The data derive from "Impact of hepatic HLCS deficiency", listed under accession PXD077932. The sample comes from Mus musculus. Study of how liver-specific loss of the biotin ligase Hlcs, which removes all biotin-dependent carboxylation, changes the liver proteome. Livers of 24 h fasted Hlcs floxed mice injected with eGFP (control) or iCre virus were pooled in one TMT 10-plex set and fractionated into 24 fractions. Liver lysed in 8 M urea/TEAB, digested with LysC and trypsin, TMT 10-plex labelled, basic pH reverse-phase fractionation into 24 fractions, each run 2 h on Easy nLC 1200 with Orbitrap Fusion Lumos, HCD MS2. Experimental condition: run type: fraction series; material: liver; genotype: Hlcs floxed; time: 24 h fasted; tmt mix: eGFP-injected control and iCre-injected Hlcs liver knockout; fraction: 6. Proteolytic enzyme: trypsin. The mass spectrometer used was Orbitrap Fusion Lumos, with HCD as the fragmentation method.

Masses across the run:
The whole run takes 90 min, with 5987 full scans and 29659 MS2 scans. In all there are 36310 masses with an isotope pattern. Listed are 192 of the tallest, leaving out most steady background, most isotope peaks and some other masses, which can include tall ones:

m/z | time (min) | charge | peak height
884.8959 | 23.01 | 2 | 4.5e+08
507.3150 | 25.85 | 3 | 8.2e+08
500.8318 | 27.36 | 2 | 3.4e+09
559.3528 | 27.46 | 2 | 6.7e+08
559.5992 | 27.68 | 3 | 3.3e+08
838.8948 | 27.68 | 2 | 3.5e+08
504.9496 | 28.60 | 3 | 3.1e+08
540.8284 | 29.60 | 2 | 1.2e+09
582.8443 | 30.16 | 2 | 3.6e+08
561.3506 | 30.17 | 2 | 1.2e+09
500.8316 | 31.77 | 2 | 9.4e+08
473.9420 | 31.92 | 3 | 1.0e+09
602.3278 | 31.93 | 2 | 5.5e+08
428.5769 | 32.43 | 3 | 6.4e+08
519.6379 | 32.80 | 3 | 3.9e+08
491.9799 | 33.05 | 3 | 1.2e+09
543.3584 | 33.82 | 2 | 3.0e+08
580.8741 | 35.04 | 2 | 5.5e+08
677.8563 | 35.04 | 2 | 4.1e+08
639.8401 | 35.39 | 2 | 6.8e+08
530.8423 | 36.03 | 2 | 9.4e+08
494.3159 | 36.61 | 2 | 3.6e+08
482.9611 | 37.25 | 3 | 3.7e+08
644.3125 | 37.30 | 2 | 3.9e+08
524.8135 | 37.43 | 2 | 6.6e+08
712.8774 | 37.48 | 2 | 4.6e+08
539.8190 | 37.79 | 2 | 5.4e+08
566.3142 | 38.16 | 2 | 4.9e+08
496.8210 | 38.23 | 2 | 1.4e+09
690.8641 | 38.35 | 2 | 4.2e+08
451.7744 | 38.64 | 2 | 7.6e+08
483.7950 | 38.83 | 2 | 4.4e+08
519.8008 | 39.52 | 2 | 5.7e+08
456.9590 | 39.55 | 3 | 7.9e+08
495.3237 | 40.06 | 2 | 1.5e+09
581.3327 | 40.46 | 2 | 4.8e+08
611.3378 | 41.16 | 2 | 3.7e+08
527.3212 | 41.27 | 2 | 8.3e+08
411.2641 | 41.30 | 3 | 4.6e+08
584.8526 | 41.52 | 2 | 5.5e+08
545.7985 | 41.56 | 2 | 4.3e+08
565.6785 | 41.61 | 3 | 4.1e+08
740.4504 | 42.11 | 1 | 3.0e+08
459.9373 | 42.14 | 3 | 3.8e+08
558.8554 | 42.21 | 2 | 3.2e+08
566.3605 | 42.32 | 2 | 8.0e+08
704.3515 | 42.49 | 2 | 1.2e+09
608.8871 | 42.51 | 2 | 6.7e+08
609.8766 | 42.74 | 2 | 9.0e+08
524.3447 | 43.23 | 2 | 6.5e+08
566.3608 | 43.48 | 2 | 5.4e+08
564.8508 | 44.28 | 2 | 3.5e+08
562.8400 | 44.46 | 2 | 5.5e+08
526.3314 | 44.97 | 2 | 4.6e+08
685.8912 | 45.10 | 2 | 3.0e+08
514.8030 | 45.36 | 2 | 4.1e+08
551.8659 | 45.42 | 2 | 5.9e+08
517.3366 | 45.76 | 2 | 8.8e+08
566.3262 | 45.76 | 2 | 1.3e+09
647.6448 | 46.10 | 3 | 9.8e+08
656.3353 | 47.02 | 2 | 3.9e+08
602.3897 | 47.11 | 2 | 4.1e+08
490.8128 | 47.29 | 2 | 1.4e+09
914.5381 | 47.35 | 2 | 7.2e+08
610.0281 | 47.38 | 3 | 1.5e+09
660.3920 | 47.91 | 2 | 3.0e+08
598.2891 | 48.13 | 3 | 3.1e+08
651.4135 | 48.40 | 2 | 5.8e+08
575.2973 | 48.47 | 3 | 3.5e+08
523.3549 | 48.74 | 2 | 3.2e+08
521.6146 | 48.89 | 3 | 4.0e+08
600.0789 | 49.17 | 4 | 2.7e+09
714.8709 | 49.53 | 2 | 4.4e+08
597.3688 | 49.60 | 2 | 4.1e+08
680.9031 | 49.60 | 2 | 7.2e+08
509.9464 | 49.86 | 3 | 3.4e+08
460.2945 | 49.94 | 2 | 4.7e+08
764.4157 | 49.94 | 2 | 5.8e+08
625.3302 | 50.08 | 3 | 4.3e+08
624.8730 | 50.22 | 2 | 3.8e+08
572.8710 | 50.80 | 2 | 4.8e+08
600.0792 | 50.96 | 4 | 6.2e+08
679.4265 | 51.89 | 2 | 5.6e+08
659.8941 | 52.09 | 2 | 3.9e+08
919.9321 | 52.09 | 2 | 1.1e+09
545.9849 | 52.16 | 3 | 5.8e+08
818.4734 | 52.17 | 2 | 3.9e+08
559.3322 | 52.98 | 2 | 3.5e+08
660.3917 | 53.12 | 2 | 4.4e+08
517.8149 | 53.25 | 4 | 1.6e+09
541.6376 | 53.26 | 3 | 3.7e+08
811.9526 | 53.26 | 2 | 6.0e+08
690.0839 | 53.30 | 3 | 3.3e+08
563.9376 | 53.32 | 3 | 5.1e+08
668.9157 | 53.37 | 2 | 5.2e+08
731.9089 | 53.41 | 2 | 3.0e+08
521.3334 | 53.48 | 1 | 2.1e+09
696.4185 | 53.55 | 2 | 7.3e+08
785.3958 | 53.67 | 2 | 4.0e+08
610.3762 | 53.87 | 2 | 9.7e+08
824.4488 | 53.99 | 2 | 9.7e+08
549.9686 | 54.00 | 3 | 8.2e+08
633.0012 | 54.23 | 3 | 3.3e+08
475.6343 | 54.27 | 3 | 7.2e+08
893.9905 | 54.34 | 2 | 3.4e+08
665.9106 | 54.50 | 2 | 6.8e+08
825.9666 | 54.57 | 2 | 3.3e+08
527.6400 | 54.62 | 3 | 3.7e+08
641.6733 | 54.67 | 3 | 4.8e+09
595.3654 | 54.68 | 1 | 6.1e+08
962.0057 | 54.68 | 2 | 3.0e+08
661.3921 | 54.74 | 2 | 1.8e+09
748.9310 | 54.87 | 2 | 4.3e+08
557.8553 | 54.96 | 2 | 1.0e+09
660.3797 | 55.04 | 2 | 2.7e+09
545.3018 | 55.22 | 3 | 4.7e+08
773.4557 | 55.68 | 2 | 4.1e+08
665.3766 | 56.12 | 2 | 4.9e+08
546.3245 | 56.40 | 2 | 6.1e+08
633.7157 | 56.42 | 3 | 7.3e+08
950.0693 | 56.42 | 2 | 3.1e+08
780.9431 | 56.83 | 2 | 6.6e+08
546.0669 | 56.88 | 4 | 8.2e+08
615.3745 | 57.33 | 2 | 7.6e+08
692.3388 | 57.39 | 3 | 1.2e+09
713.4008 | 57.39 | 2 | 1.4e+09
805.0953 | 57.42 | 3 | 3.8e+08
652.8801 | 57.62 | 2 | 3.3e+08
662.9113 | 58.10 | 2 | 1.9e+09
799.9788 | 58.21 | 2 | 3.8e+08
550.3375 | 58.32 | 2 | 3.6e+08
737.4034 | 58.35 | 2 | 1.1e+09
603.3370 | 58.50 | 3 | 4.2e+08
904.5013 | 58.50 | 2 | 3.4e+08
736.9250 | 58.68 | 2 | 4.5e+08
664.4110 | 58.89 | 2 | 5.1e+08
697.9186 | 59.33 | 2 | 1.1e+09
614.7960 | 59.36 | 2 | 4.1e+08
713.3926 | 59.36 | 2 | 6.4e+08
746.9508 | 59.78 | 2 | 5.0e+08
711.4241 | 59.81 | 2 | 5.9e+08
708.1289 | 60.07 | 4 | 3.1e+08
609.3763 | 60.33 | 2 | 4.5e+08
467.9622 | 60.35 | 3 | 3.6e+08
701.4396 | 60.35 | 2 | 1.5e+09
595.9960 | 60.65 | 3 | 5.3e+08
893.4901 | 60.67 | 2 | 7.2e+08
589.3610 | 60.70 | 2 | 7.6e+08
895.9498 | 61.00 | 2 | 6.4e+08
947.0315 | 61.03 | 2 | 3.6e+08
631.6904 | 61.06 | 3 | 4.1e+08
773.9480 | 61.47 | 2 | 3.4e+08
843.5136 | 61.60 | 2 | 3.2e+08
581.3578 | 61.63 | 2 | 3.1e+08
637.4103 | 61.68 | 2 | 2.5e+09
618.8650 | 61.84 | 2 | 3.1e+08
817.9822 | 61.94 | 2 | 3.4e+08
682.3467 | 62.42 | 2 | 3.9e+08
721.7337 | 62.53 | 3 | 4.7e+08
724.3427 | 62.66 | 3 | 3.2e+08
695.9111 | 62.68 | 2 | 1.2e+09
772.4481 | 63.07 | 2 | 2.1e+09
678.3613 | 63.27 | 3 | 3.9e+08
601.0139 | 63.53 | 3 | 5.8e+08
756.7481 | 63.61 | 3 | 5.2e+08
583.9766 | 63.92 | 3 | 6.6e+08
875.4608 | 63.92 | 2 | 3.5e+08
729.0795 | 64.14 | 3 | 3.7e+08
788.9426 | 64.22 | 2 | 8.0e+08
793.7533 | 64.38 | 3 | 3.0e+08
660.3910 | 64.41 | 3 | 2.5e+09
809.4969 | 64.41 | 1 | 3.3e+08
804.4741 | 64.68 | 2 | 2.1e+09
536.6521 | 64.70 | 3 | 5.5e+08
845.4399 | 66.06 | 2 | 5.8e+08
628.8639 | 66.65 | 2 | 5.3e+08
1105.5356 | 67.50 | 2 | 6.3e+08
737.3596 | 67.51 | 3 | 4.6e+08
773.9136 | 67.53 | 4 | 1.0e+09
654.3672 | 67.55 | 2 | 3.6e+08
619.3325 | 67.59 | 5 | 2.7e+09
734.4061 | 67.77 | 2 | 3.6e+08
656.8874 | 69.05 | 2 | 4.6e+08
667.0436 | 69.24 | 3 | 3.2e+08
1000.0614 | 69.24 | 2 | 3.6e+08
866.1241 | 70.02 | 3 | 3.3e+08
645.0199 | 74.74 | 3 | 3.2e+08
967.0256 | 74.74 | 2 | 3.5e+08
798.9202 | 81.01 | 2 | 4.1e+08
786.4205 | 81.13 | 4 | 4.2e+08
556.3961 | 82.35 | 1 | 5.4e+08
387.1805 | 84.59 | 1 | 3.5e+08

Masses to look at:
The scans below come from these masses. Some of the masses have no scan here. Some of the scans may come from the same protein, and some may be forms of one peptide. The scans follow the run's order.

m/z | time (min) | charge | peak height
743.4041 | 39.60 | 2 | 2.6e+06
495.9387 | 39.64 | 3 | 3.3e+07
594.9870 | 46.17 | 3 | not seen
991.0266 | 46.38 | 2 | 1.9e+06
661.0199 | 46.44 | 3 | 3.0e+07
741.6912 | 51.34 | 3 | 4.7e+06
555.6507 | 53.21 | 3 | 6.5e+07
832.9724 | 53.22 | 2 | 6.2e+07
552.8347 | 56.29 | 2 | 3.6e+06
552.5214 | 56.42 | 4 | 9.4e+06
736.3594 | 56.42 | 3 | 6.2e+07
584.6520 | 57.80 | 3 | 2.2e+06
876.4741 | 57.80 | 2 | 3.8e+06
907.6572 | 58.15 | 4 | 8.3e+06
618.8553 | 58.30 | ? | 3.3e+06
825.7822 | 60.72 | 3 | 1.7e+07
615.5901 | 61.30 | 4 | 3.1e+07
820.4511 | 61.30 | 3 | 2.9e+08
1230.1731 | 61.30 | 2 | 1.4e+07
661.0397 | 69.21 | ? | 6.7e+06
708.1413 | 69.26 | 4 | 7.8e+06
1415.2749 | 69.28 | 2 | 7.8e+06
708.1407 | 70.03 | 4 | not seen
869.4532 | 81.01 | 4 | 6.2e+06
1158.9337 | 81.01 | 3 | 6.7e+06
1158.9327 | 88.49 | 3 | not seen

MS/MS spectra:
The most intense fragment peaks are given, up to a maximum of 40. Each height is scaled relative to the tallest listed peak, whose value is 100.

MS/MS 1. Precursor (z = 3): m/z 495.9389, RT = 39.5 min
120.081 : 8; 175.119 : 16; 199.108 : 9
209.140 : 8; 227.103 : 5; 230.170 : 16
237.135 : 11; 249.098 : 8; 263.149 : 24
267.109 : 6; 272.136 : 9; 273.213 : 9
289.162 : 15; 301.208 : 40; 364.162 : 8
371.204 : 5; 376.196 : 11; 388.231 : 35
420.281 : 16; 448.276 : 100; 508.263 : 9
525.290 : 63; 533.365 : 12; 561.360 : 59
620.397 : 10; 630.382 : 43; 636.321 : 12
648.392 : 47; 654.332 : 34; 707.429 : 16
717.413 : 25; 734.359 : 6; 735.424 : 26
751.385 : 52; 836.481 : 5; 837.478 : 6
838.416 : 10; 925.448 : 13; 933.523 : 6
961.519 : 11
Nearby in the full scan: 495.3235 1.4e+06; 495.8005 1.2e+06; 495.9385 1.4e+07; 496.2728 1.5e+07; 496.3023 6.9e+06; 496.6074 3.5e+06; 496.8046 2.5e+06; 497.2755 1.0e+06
Rank 1: [+229.1629]-AFLSSPEHVNR (0.99)
Source protein: Glutathione S-transferase P 1 (Gstp1, P19157) (or a close relative)
Peak annotations: F immonium = 120.081, y1+ = 175.119, internal PE-CO = 199.108, internal HV-CO = 209.140, internal PE = 227.103, intact tag = 230.170, internal HV = 237.135, internal EH-H2O = 249.098, y4++ = 263.149, internal EH = 267.109, y2-NH3+ = 272.136, a1+ = 273.213, y2+ = 289.162, b1+ = 301.208, internal PEH = 364.162, y3-NH3+ = 371.204, y6++ = 376.196, y3+ = 388.231, a2+ = 420.281, b2+ = 448.276, y4-NH3+ = 508.263, y4+ = 525.290, a3+ = 533.365, b3+ = 561.360, a4+ = 620.397, b4-H2O+ = 630.382, y5-H2O+ = 636.321, b4+ = 648.392, y5+ = 654.332, a5+ = 707.429, b5-H2O+ = 717.413, y6-NH3+ = 734.359, b5+ = 735.424, y6+ = 751.385, y7+ = 838.416, y8+ = 925.448, a7+ = 933.523, b7+ = 961.519

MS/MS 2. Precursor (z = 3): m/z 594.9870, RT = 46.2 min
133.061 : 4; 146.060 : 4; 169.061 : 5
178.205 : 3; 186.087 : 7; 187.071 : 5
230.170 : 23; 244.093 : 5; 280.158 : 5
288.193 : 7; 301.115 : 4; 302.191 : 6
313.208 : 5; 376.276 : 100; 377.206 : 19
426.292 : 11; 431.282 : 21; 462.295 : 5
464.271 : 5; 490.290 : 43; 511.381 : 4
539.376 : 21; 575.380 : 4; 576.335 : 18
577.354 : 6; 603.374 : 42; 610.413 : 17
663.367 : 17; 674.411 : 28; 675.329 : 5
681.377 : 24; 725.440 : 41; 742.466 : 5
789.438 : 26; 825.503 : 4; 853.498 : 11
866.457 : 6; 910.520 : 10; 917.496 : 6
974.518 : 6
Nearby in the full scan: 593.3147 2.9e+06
Rank 1: [+229.1629]-M[+15.9949]LLADQGQSW[+31.9898]K[+229.1629] (0.90)
Source protein: Glutathione S-transferase P 1 (Gstp1, P19157) (or a close relative)
Peak annotations: internal QG = 186.087, internal AD = 187.071, intact tag = 230.170, internal DQ = 244.093, internal DQG = 301.115, y1+ = 376.276, b1+ = 377.206, b2-CH4SO+ = 426.292, a2+ = 462.295, b2+ = 490.290, b3-CH4SO+ = 539.376, a3+ = 575.380, y2-H2O+ = 576.335, b3+ = 603.374, b4-CH4SO+ = 610.413, y3-H2O+ = 663.367, b4+ = 674.411, y3+ = 681.377, b5-CH4SO+ = 725.440, b5+ = 789.438, b6-CH4SO+ = 853.498, y5+ = 866.457, b7-CH4SO+ = 910.520, b6+ = 917.496, b7+ = 974.518

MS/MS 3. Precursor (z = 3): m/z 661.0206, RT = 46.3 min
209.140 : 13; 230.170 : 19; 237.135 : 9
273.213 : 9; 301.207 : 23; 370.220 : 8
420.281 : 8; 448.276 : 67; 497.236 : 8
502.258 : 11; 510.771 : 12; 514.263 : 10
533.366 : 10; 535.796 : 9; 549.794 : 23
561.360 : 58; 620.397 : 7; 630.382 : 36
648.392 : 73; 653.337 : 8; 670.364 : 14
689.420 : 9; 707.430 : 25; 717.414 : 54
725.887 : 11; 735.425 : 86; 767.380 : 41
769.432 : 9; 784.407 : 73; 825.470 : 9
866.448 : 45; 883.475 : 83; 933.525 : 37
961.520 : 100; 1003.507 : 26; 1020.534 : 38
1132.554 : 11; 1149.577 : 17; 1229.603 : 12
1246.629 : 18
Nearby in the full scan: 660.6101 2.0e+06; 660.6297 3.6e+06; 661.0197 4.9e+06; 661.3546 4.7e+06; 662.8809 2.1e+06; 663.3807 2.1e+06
Relative to scan 1, the neutral mass is about 495.25 Da heavier. The peaks in common include that scan's b1+, b2+, b3+, b4+, b5+ and b7+. Shifted by that mass, divided by the ion's charge: scan 1's y1+ to 670.364 (y6+ here), y2+ to 784.407 (y7+ here), y3+ to 883.475 (y8+ here), y4+ to 1020.534 (y9+ here), y4++ to 510.771 (y9++ here).
Rank 1: [+229.1629]-AFLSSPEHVNRPINGN (0.99)
Source protein: Glutathione S-transferase P 1 (Gstp1, P19157) (or a close relative)
Peak annotations: internal HV-CO = 209.140, intact tag = 230.170, internal HV = 237.135, a1+ = 273.213, b1+ = 301.207, internal VNR = 370.220, a2+ = 420.281, b2+ = 448.276, y5-NH3+ = 497.236, y9-NH3++ = 502.258, y9++ = 510.771, y5+ = 514.263, a3+ = 533.366, b8++ = 549.794, b3+ = 561.360, a4+ = 620.397, b4-H2O+ = 630.382, b4+ = 648.392, y6-NH3+ = 653.337, y6+ = 670.364, a5+ = 707.430, b5-H2O+ = 717.414, b11-NH3++ = 725.887, b5+ = 735.425, y7+ = 784.407, y8-NH3+ = 866.448, y8+ = 883.475, a7+ = 933.525, b7+ = 961.520, y9-NH3+ = 1003.507, y9+ = 1020.534, y10-NH3+ = 1132.554, y10+ = 1149.577, y11-NH3+ = 1229.603, y11+ = 1246.629

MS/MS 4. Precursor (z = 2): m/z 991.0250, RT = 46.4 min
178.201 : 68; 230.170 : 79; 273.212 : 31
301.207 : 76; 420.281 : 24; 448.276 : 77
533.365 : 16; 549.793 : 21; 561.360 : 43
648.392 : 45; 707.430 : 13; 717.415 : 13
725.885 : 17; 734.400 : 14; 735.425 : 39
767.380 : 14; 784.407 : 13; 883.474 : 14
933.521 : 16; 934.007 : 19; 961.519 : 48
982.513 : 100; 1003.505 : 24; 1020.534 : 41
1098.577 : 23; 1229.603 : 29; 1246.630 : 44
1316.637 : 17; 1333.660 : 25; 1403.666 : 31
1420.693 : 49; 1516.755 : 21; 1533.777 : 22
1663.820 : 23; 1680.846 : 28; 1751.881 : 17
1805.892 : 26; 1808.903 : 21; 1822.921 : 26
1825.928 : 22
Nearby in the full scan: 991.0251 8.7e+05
The same neutral mass as scan 3, in a different charge state and at about the same time. The peaks in common include that scan's b4+, b5+, b7+, b8++, y7+, y8+, y9+ and y11+.
Rank 1: [+229.1629]-AFLSSPEHVNRPINGN (0.99)
Source protein: Glutathione S-transferase P 1 (Gstp1, P19157) (or a close relative)
Peak annotations: intact tag = 230.170, a1+ = 273.212, b1+ = 301.207, a2+ = 420.281, b2+ = 448.276, a3+ = 533.365, b8++ = 549.793, b3+ = 561.360, b4+ = 648.392, a5+ = 707.430, b5-H2O+ = 717.415, b11-NH3++ = 725.885, b11++ = 734.400, b5+ = 735.425, y7+ = 784.407, y8+ = 883.474, a7+ = 933.521, b7+ = 961.519, prec-NH3++ = 982.513, y9-NH3+ = 1003.505, y9+ = 1020.534, b8+ = 1098.577, y11-NH3+ = 1229.603, y11+ = 1246.630, y12-NH3+ = 1316.637, y12+ = 1333.660, y13-NH3+ = 1403.666, y13+ = 1420.693, y14-NH3+ = 1516.755, y14+ = 1533.777, y15-NH3+ = 1663.820, y15+ = 1680.846

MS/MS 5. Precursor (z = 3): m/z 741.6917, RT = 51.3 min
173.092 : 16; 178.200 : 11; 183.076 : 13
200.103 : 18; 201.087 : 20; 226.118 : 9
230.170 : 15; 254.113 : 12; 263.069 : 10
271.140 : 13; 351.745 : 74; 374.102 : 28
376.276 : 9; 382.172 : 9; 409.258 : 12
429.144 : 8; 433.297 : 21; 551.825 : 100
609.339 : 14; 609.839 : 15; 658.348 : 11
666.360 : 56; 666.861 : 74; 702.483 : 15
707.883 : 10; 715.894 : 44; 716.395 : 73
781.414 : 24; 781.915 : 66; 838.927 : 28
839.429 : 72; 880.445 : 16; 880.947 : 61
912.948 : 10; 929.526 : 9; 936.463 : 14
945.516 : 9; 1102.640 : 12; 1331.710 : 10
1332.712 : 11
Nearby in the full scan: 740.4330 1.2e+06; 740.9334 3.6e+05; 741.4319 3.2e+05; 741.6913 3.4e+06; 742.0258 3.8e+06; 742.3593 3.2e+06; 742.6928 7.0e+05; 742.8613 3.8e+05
Rank 1: EAAQM[+15.9949]DMVNDGVEDLRGK[+229.1629] (0.99)
Source protein: Glutathione S-transferase P 1 (Gstp1, P19157)
Peak annotations: a2+ = 173.092, b2-H2O+ = 183.076, internal AQ = 200.103, b2+ = 201.087, intact tag = 230.170, b3-H2O+ = 254.113, internal M[+15.9949]D = 263.069, internal AAQ = 271.140, y4++ = 351.745, y1+ = 376.276, b4-H2O+ = 382.172, y5++ = 409.258, y2+ = 433.297, y8++ = 551.825, y9++ = 609.339, y9++ 13C = 609.839, y10++ = 666.360, y10++ 13C = 666.861, y4+ = 702.483, y11++ = 715.894, y11++ 13C = 716.395, y12++ = 781.414, y13++ = 838.927, y6-NH3+ = 929.526, y8+ = 1102.640, y10+ = 1331.710, y10+ 13C = 1332.712

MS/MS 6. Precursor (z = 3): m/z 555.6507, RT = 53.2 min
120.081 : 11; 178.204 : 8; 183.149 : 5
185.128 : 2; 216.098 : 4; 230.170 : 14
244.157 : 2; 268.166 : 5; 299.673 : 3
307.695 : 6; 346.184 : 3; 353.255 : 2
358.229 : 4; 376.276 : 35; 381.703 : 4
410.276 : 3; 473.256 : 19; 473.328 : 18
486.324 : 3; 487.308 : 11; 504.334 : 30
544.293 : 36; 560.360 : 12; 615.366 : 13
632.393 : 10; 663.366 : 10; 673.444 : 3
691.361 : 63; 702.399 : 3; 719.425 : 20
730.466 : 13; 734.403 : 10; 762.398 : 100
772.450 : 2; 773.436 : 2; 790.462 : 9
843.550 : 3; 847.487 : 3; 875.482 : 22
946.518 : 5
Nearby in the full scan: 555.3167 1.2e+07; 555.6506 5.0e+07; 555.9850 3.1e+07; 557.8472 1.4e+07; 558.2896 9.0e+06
Rank 1: [+229.1629]-QDAFALASQQK[+229.1629] (0.99)
Source protein: 3-ketoacyl-CoA thiolase B, peroxisomal (Acaa1b, Q8VCH0)
Peak annotations: F immonium = 120.081, internal AL = 185.128, internal SQ = 216.098, intact tag = 230.170, y2-NH3++ = 244.157, b1+ = 358.229, y1+ = 376.276, b2+ = 473.256, y2-H2O+ = 486.324, y2-NH3+ = 487.308, y2+ = 504.334, b3+ = 544.293, y3-NH3+ = 615.366, y3+ = 632.393, a4+ = 663.366, b4+ = 691.361, y4-NH3+ = 702.399, y4+ = 719.425, a5+ = 734.403, b5+ = 762.398, y5-H2O+ = 772.450, y5-NH3+ = 773.436, y5+ = 790.462, a6+ = 847.487, b6+ = 875.482, b7+ = 946.518

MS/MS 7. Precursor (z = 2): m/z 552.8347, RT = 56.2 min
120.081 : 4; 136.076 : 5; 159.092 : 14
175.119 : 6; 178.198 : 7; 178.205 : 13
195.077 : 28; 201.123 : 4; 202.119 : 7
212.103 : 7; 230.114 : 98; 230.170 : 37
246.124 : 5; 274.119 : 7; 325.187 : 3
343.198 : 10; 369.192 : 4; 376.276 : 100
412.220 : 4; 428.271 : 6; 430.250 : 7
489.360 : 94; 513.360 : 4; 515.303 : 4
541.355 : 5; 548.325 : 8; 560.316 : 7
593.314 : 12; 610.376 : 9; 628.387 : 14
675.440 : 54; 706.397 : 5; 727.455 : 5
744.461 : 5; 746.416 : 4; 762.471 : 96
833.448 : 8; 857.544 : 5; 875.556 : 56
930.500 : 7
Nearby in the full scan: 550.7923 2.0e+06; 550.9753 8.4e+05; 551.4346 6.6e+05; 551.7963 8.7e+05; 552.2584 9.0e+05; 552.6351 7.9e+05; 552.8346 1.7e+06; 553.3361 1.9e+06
Rank 1: TQLSWLK[+229.1629] (0.99)
Source protein: Tartrate-resistant acid phosphatase type 5 (Acp5, Q05117)
Peak annotations: W immonium = 159.092, internal LS = 201.123, a2+ = 202.119, b2-H2O+ = 212.103, b2+ = 230.114, intact tag = 230.170, internal SW-CO = 246.124, internal SW = 274.119, b3-H2O+ = 325.187, b3+ = 343.198, y1+ = 376.276, b4-H2O+ = 412.220, y2+ = 489.360, y3+ = 675.440, y4-H2O+ = 744.461, y4+ = 762.471, y5-H2O+ = 857.544, y5+ = 875.556

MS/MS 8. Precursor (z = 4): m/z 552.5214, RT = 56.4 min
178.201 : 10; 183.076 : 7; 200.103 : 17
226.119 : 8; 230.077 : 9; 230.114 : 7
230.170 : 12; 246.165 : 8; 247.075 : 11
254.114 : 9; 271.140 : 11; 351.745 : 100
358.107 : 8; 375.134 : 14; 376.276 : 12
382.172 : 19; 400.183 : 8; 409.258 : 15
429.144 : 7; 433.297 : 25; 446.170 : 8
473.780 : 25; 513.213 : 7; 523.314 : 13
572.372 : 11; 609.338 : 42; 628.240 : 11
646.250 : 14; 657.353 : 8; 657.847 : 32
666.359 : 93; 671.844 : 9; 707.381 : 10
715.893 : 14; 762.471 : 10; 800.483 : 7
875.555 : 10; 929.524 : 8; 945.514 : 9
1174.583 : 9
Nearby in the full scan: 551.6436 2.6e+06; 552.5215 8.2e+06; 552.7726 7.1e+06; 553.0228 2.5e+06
Compared with scan 5, this peptide measures about 16.00 Da lighter. Shared peaks include scan 5's y1+, y2+, y4++, y5++, y9++, y10++ and y11++.
Rank 1: EAAQMDMVNDGVEDLRGK[+229.1629] (0.99)
Source protein: Glutathione S-transferase P 1 (Gstp1, P19157)
Peak annotations: b2-H2O+ = 183.076, internal AQ = 200.103, internal ND = 230.077, intact tag = 230.170, internal MD = 247.075, b3-H2O+ = 254.114, internal AAQ = 271.140, y4++ = 351.745, internal QMD = 375.134, y1+ = 376.276, b4-H2O+ = 382.172, b4+ = 400.183, y5++ = 409.258, y2+ = 433.297, internal AQMD = 446.170, y6++ = 473.780, b5-H2O+ = 513.213, y7++ = 523.314, y3-NH3+ = 572.372, y9++ = 609.338, b6-H2O+ = 628.240, b6+ = 646.250, y10-H2O++ = 657.353, y10-NH3++ = 657.847, y10++ = 666.359, y11-NH3++ = 707.381, y11++ = 715.893, y5-NH3+ = 800.483, y6-NH3+ = 929.524

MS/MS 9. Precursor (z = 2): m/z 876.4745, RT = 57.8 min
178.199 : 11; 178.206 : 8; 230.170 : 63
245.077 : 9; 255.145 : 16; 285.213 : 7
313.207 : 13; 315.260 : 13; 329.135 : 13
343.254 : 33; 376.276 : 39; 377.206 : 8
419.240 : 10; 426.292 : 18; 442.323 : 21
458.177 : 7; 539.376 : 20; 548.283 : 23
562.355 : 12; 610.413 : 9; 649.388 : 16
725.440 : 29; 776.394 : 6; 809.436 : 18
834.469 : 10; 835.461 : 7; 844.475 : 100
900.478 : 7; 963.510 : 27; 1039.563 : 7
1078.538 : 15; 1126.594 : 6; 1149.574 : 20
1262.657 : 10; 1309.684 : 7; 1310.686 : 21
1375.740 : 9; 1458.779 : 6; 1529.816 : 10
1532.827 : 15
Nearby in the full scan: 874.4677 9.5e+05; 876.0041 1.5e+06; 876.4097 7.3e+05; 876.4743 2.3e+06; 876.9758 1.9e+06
Rank 1: [+229.1629]-M[+15.9949]LLADQ[+0.9840]GQSWK[+229.1629] (0.85); alternatively [+229.1629]-M[+15.9949]LLADQGQ[+0.9840]SWK[+229.1629] (0.15)
Too few site-determining ions to place the modification firmly.
Source protein: Glutathione S-transferase P 1 (Gstp1, P19157) (or a close relative)
Peak annotations for the leading candidate: intact tag = 230.170, y1+ = 376.276, b1+ = 377.206, b2-CH4SO+ = 426.292, b3-CH4SO+ = 539.376, y2+ = 562.355, b4-CH4SO+ = 610.413, y3+ = 649.388, b5-CH4SO+ = 725.440, y5+ = 834.469, prec-CH4SO++ = 844.475, b6-H2O+ = 900.478, y6+ = 963.510, b8-CH4SO+ = 1039.563, y7+ = 1078.538, b9-CH4SO+ = 1126.594, y8+ = 1149.574, y9+ = 1262.657, y10+ = 1375.740

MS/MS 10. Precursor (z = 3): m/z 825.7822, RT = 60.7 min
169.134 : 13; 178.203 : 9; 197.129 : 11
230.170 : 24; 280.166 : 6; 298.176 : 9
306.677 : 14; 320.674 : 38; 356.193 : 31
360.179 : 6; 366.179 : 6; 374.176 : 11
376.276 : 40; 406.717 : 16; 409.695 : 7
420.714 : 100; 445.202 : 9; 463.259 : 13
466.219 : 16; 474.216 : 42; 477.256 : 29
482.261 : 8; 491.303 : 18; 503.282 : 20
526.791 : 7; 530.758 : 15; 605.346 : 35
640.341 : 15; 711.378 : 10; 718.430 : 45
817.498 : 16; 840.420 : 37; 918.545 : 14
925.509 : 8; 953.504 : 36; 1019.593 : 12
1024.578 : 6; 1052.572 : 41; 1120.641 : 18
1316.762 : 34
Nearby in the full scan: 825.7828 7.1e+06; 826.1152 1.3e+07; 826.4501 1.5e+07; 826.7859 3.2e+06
Rank 1: [+229.1629]-GC[+57.0215]FH[+15.9949]AEIVPVTTTVLNDK[+229.1629] (0.70)
Source protein: 3-ketoacyl-CoA thiolase B, peroxisomal (Acaa1b, Q8VCH0), if the peptide is right
Peak annotations: intact tag = 230.170, internal PVT-H2O = 280.166, internal PVT = 298.176, b4++ = 374.176, y1+ = 376.276, b5++ = 409.695, b6++ = 474.216, y2+ = 491.303, b7++ = 530.758, y3+ = 605.346, y4+ = 718.430, y5+ = 817.498, y6+ = 918.545, y7+ = 1019.593, y8+ = 1120.641, y10+ = 1316.762

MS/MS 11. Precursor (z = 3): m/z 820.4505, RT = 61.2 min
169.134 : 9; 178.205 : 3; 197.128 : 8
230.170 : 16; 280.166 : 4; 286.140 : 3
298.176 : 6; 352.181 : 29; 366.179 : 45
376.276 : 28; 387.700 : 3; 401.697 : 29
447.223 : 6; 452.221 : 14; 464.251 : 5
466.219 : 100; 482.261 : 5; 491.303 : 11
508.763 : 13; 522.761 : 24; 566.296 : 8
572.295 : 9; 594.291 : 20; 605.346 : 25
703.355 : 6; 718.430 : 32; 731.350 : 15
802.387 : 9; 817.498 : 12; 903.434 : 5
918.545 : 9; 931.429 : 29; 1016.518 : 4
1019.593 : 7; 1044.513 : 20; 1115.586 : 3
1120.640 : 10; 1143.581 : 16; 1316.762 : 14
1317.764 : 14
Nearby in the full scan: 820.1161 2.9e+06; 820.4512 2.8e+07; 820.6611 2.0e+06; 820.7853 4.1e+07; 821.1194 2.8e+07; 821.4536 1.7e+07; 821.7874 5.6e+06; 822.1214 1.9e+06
Rank 1: [+229.1629]-GC[+57.0215]FHAEIVPVTTTVLNDK[+229.1629] (0.99)
Source protein: 3-ketoacyl-CoA thiolase B, peroxisomal (Acaa1b, Q8VCH0)
Peak annotations: internal VP-CO = 169.134, internal VP = 197.128, intact tag = 230.170, internal PVT-H2O = 280.166, internal PVT = 298.176, b4++ = 366.179, y1+ = 376.276, b5++ = 401.697, b2+ = 447.223, b6++ = 466.219, y2+ = 491.303, b7++ = 522.761, a3+ = 566.296, b8++ = 572.295, b3+ = 594.291, y3+ = 605.346, a4+ = 703.355, y4+ = 718.430, b4+ = 731.350, b5+ = 802.387, y5+ = 817.498, a6+ = 903.434, y6+ = 918.545, b6+ = 931.429, a7+ = 1016.518, y7+ = 1019.593, b7+ = 1044.513, a8+ = 1115.586, y8+ = 1120.640, b8+ = 1143.581, y10+ = 1316.762, y10+ 13C = 1317.764

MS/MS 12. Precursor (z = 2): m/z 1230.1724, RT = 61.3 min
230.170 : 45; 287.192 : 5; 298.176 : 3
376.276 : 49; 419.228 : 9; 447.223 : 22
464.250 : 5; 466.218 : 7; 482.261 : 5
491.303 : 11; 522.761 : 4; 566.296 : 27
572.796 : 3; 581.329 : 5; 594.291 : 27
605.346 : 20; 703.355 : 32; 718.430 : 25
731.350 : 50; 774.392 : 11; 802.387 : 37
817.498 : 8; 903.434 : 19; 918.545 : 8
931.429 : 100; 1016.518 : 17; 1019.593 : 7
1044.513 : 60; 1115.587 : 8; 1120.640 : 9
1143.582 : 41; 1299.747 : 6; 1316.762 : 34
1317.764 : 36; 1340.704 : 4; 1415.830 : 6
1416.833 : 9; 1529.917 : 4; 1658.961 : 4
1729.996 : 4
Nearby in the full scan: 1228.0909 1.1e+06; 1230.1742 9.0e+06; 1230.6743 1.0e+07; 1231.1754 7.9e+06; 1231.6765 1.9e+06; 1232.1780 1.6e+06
The same neutral mass as scan 11, in a different charge state and at about the same time. Shared peaks include that scan's y2+, y3+, y4+, y5+, y6+, y7+, y8+ and y10+.
Rank 1: [+229.1629]-GC[+57.0215]FHAEIVPVTTTVLNDK[+229.1629] (0.99)
Source protein: 3-ketoacyl-CoA thiolase B, peroxisomal (Acaa1b, Q8VCH0)
Peak annotations: intact tag = 230.170, b1+ = 287.192, internal PVT = 298.176, y1+ = 376.276, a2+ = 419.228, b2+ = 447.223, y2+ = 491.303, a3+ = 566.296, b3+ = 594.291, y3+ = 605.346, a4+ = 703.355, y4+ = 718.430, b4+ = 731.350, a5+ = 774.392, b5+ = 802.387, y5+ = 817.498, a6+ = 903.434, y6+ = 918.545, b6+ = 931.429, a7+ = 1016.518, y7+ = 1019.593, b7+ = 1044.513, a8+ = 1115.587, y8+ = 1120.640, b8+ = 1143.582, y10-NH3+ = 1299.747, y10+ = 1316.762, y10+ 13C = 1317.764, y11+ = 1415.830, y11+ 13C = 1416.833

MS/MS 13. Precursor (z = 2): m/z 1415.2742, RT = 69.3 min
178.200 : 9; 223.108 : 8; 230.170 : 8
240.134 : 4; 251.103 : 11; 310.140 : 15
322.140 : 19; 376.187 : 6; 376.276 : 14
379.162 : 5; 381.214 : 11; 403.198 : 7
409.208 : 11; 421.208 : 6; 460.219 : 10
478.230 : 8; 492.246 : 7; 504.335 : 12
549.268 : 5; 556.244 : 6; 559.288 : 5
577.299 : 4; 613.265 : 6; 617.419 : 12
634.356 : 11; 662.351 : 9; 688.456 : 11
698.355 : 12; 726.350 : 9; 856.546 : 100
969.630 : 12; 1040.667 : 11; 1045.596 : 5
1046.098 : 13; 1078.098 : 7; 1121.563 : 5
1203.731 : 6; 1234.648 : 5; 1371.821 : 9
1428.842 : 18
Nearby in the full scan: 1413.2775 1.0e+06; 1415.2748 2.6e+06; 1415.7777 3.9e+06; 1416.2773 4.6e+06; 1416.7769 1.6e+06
Rank 1: SYAVVGVPPDVM[+15.9949]GIGPAYAIPAALQK[+229.1629] (0.90)
Source protein: 3-ketoacyl-CoA thiolase B, peroxisomal (Acaa1b, Q8VCH0) (or a close relative)
Peak annotations: a2+ = 223.108, intact tag = 230.170, internal PAA = 240.134, b2+ = 251.103, internal PPD = 310.140, b3+ = 322.140, y1+ = 376.276, b4-H2O+ = 403.198, internal VPPD = 409.208, b4+ = 421.208, y2+ = 504.335, internal PPDVM[+15.9949] = 556.244, b6-H2O+ = 559.288, b6+ = 577.299, internal PPDVM[+15.9949]G = 613.265, y3+ = 617.419, y4+ = 688.456, y6+ = 856.546, y7+ = 969.630, y8+ = 1040.667, y9+ = 1203.731, y11+ = 1371.821, y12+ = 1428.842

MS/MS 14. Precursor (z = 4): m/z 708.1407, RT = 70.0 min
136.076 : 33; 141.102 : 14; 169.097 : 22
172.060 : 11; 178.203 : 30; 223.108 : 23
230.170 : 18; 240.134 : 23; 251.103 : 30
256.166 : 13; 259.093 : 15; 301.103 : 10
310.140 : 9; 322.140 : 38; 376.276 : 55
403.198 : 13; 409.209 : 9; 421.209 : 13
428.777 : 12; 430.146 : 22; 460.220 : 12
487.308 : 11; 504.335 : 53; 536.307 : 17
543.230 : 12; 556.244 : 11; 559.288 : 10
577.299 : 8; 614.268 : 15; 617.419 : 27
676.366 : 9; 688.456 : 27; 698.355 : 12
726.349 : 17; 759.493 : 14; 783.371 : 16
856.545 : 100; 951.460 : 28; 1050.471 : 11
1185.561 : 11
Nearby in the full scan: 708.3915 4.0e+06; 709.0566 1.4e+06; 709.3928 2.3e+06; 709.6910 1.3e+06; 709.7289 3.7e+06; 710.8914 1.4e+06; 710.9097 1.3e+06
Same neutral mass as scan 13, in a different charge state. Recurring here: that scan's b3+, b4+, b6+, y1+, y2+, y3+, y4+ and y6+.
Rank 1: SYAVVGVPPDVM[+15.9949]GIGPAYAIPAALQK[+229.1629] (0.80)
Source protein: 3-ketoacyl-CoA thiolase B, peroxisomal (Acaa1b, Q8VCH0) (or a close relative), if the peptide is right
Peak annotations: Y immonium = 136.076, internal PA-CO = 141.102, internal PA = 169.097, a2+ = 223.108, intact tag = 230.170, internal PAA = 240.134, b2+ = 251.103, internal VVG = 256.166, internal PPD = 310.140, b3+ = 322.140, y1+ = 376.276, b4-H2O+ = 403.198, internal VPPD = 409.209, b4+ = 421.209, y6++ = 428.777, y2-NH3+ = 487.308, y2+ = 504.335, internal PPDVM[+15.9949] = 556.244, b6-H2O+ = 559.288, b6+ = 577.299, y3+ = 617.419, b7+ = 676.366, y4+ = 688.456, y5+ = 759.493, y6+ = 856.545

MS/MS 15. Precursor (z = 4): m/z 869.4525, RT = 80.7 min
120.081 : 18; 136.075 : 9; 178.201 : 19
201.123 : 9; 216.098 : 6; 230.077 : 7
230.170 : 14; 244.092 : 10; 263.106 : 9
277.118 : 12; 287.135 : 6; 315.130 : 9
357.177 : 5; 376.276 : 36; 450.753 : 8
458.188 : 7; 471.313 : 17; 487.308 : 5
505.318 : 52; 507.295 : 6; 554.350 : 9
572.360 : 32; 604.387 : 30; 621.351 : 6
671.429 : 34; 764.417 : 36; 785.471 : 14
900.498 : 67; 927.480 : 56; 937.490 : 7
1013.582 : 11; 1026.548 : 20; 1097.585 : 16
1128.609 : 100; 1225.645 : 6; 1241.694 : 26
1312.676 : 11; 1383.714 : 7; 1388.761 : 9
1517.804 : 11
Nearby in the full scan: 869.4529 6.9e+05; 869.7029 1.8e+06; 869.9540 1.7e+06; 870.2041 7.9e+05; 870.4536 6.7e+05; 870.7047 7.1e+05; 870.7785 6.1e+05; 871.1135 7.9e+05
Rank 1: [+229.1629]-AGLTVNDIDIFEINEAFASQAVYC[+57.0215]VEK[+229.1629] (0.99)
Source protein: 3-ketoacyl-CoA thiolase B, peroxisomal (Acaa1b, Q8VCH0) (or a close relative)
Peak annotations: F immonium = 120.081, Y immonium = 136.075, internal TV = 201.123, internal SQ = 216.098, internal ND = 230.077, intact tag = 230.170, internal NE = 244.092, internal FE = 277.118, internal ASQ = 287.135, internal NEA = 315.130, internal EIN = 357.177, y1+ = 376.276, internal NDID = 458.188, b3+ = 471.313, y2-H2O+ = 487.308, y2+ = 505.318, b4-H2O+ = 554.350, b4+ = 572.360, y3+ = 604.387, b5+ = 671.429, y4+ = 764.417, b6+ = 785.471, b7+ = 900.498, y5+ = 927.480, b8+ = 1013.582, y6+ = 1026.548, y7+ = 1097.585, b9+ = 1128.609, y8+ = 1225.645, b10+ = 1241.694, y9+ = 1312.676, y10+ = 1383.714, b11+ = 1388.761, b12+ = 1517.804

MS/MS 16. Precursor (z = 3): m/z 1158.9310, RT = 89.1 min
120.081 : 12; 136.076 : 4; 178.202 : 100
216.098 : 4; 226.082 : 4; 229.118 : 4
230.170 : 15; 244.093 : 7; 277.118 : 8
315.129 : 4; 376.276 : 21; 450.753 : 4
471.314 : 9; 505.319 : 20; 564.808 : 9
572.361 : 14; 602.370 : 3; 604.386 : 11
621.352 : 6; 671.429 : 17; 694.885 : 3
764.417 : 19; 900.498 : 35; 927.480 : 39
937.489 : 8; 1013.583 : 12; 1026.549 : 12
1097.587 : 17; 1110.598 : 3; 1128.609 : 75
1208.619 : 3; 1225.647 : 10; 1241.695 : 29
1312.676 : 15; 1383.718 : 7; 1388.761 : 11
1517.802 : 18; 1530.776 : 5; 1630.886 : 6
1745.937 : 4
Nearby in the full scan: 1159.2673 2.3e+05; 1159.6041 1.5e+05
The same neutral mass as scan 15, in a different charge state, but 8 min later. The peaks in common include scan 15's y3+, y4+, y5+, y6+, y7+, y8+, y9+ and y10+.
Rank 1: [+229.1629]-AGLTVNDIDIFEINEAFASQAVYC[+57.0215]VEK[+229.1629] (0.99)
Source protein: 3-ketoacyl-CoA thiolase B, peroxisomal (Acaa1b, Q8VCH0) (or a close relative)
Peak annotations: F immonium = 120.081, Y immonium = 136.076, internal SQ = 216.098, internal NE-H2O = 226.082, internal DI = 229.118, intact tag = 230.170, internal NE = 244.093, internal FE = 277.118, internal NEA = 315.129, y1+ = 376.276, b3+ = 471.314, y2+ = 505.319, b4+ = 572.361, y3+ = 604.386, b5+ = 671.429, y4+ = 764.417, b7+ = 900.498, y5+ = 927.480, b8+ = 1013.583, y6+ = 1026.549, y7+ = 1097.587, b9-H2O+ = 1110.598, b9+ = 1128.609, y8-NH3+ = 1208.619, y8+ = 1225.647, b10+ = 1241.695, y9+ = 1312.676, y10+ = 1383.718, b11+ = 1388.761, b12+ = 1517.802, y11+ = 1530.776, b13+ = 1630.886

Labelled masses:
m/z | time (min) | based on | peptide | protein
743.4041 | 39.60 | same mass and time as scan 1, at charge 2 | [+229.1629]-AFLSSPEHVNR | Gstp1 (or a close relative)
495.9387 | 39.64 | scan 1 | [+229.1629]-AFLSSPEHVNR | Gstp1 (or a close relative)
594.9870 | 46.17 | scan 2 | [+229.1629]-M[+15.9949]LLADQGQSW[+31.9898]K[+229.1629] | Gstp1 (or a close relative)
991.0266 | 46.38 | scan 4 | [+229.1629]-AFLSSPEHVNRPINGN | Gstp1 (or a close relative)
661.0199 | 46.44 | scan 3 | [+229.1629]-AFLSSPEHVNRPINGN | Gstp1 (or a close relative)
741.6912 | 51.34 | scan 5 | EAAQM[+15.9949]DMVNDGVEDLRGK[+229.1629] | Gstp1
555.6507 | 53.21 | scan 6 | [+229.1629]-QDAFALASQQK[+229.1629] | Acaa1b
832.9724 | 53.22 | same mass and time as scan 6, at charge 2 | [+229.1629]-QDAFALASQQK[+229.1629] | Acaa1b
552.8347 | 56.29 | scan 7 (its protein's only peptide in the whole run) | TQLSWLK[+229.1629] | Acp5 (rests on one peptide)
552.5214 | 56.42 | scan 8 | EAAQMDMVNDGVEDLRGK[+229.1629] | Gstp1
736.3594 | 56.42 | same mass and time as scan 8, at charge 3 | EAAQMDMVNDGVEDLRGK[+229.1629] | Gstp1
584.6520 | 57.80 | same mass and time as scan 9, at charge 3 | [+229.1629]-M[+15.9949]LLADQ[+0.9840]GQSWK[+229.1629] (site uncertain) | Gstp1 (or a close relative)
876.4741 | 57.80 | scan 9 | [+229.1629]-M[+15.9949]LLADQ[+0.9840]GQSWK[+229.1629] (site uncertain) | Gstp1 (or a close relative)
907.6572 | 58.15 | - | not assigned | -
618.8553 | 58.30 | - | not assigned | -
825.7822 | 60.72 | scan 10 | [+229.1629]-GC[+57.0215]FH[+15.9949]AEIVPVTTTVLNDK[+229.1629] (uncertain) | Acaa1b, if the peptide is right
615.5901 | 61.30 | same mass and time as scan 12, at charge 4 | [+229.1629]-GC[+57.0215]FHAEIVPVTTTVLNDK[+229.1629] | Acaa1b
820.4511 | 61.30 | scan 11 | [+229.1629]-GC[+57.0215]FHAEIVPVTTTVLNDK[+229.1629] | Acaa1b
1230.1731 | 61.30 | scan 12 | [+229.1629]-GC[+57.0215]FHAEIVPVTTTVLNDK[+229.1629] | Acaa1b
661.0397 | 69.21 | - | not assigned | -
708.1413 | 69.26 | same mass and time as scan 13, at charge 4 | SYAVVGVPPDVM[+15.9949]GIGPAYAIPAALQK[+229.1629] | Acaa1b (or a close relative)
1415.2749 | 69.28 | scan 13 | SYAVVGVPPDVM[+15.9949]GIGPAYAIPAALQK[+229.1629] | Acaa1b (or a close relative)
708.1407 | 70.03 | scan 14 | SYAVVGVPPDVM[+15.9949]GIGPAYAIPAALQK[+229.1629] (uncertain) | Acaa1b (or a close relative), if the peptide is right
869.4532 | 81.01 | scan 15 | [+229.1629]-AGLTVNDIDIFEINEAFASQAVYC[+57.0215]VEK[+229.1629] | Acaa1b (or a close relative)
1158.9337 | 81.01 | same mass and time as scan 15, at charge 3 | [+229.1629]-AGLTVNDIDIFEINEAFASQAVYC[+57.0215]VEK[+229.1629] | Acaa1b (or a close relative)
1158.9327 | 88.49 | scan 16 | [+229.1629]-AGLTVNDIDIFEINEAFASQAVYC[+57.0215]VEK[+229.1629] | Acaa1b (or a close relative)

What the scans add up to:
- Scans 1, 2, 3, 4, 5, 8 and 9: 4 peptides of Glutathione S-transferase P 1 (Gstp1, P19157). These scans cover residues 20-30, 86-103 and 192-207 of its 210 residues. 3 of the peptides could also come from a close relative.
- Scans 6, 11, 12, 13, 15 and 16: 4 peptides of 3-ketoacyl-CoA thiolase B, peroxisomal (Acaa1b, Q8VCH0). These scans cover residues 199-209, 217-234 and 306-358 of its 424 residues. 2 of the peptides could also come from a close relative. Scans 10 and 14 may belong here too.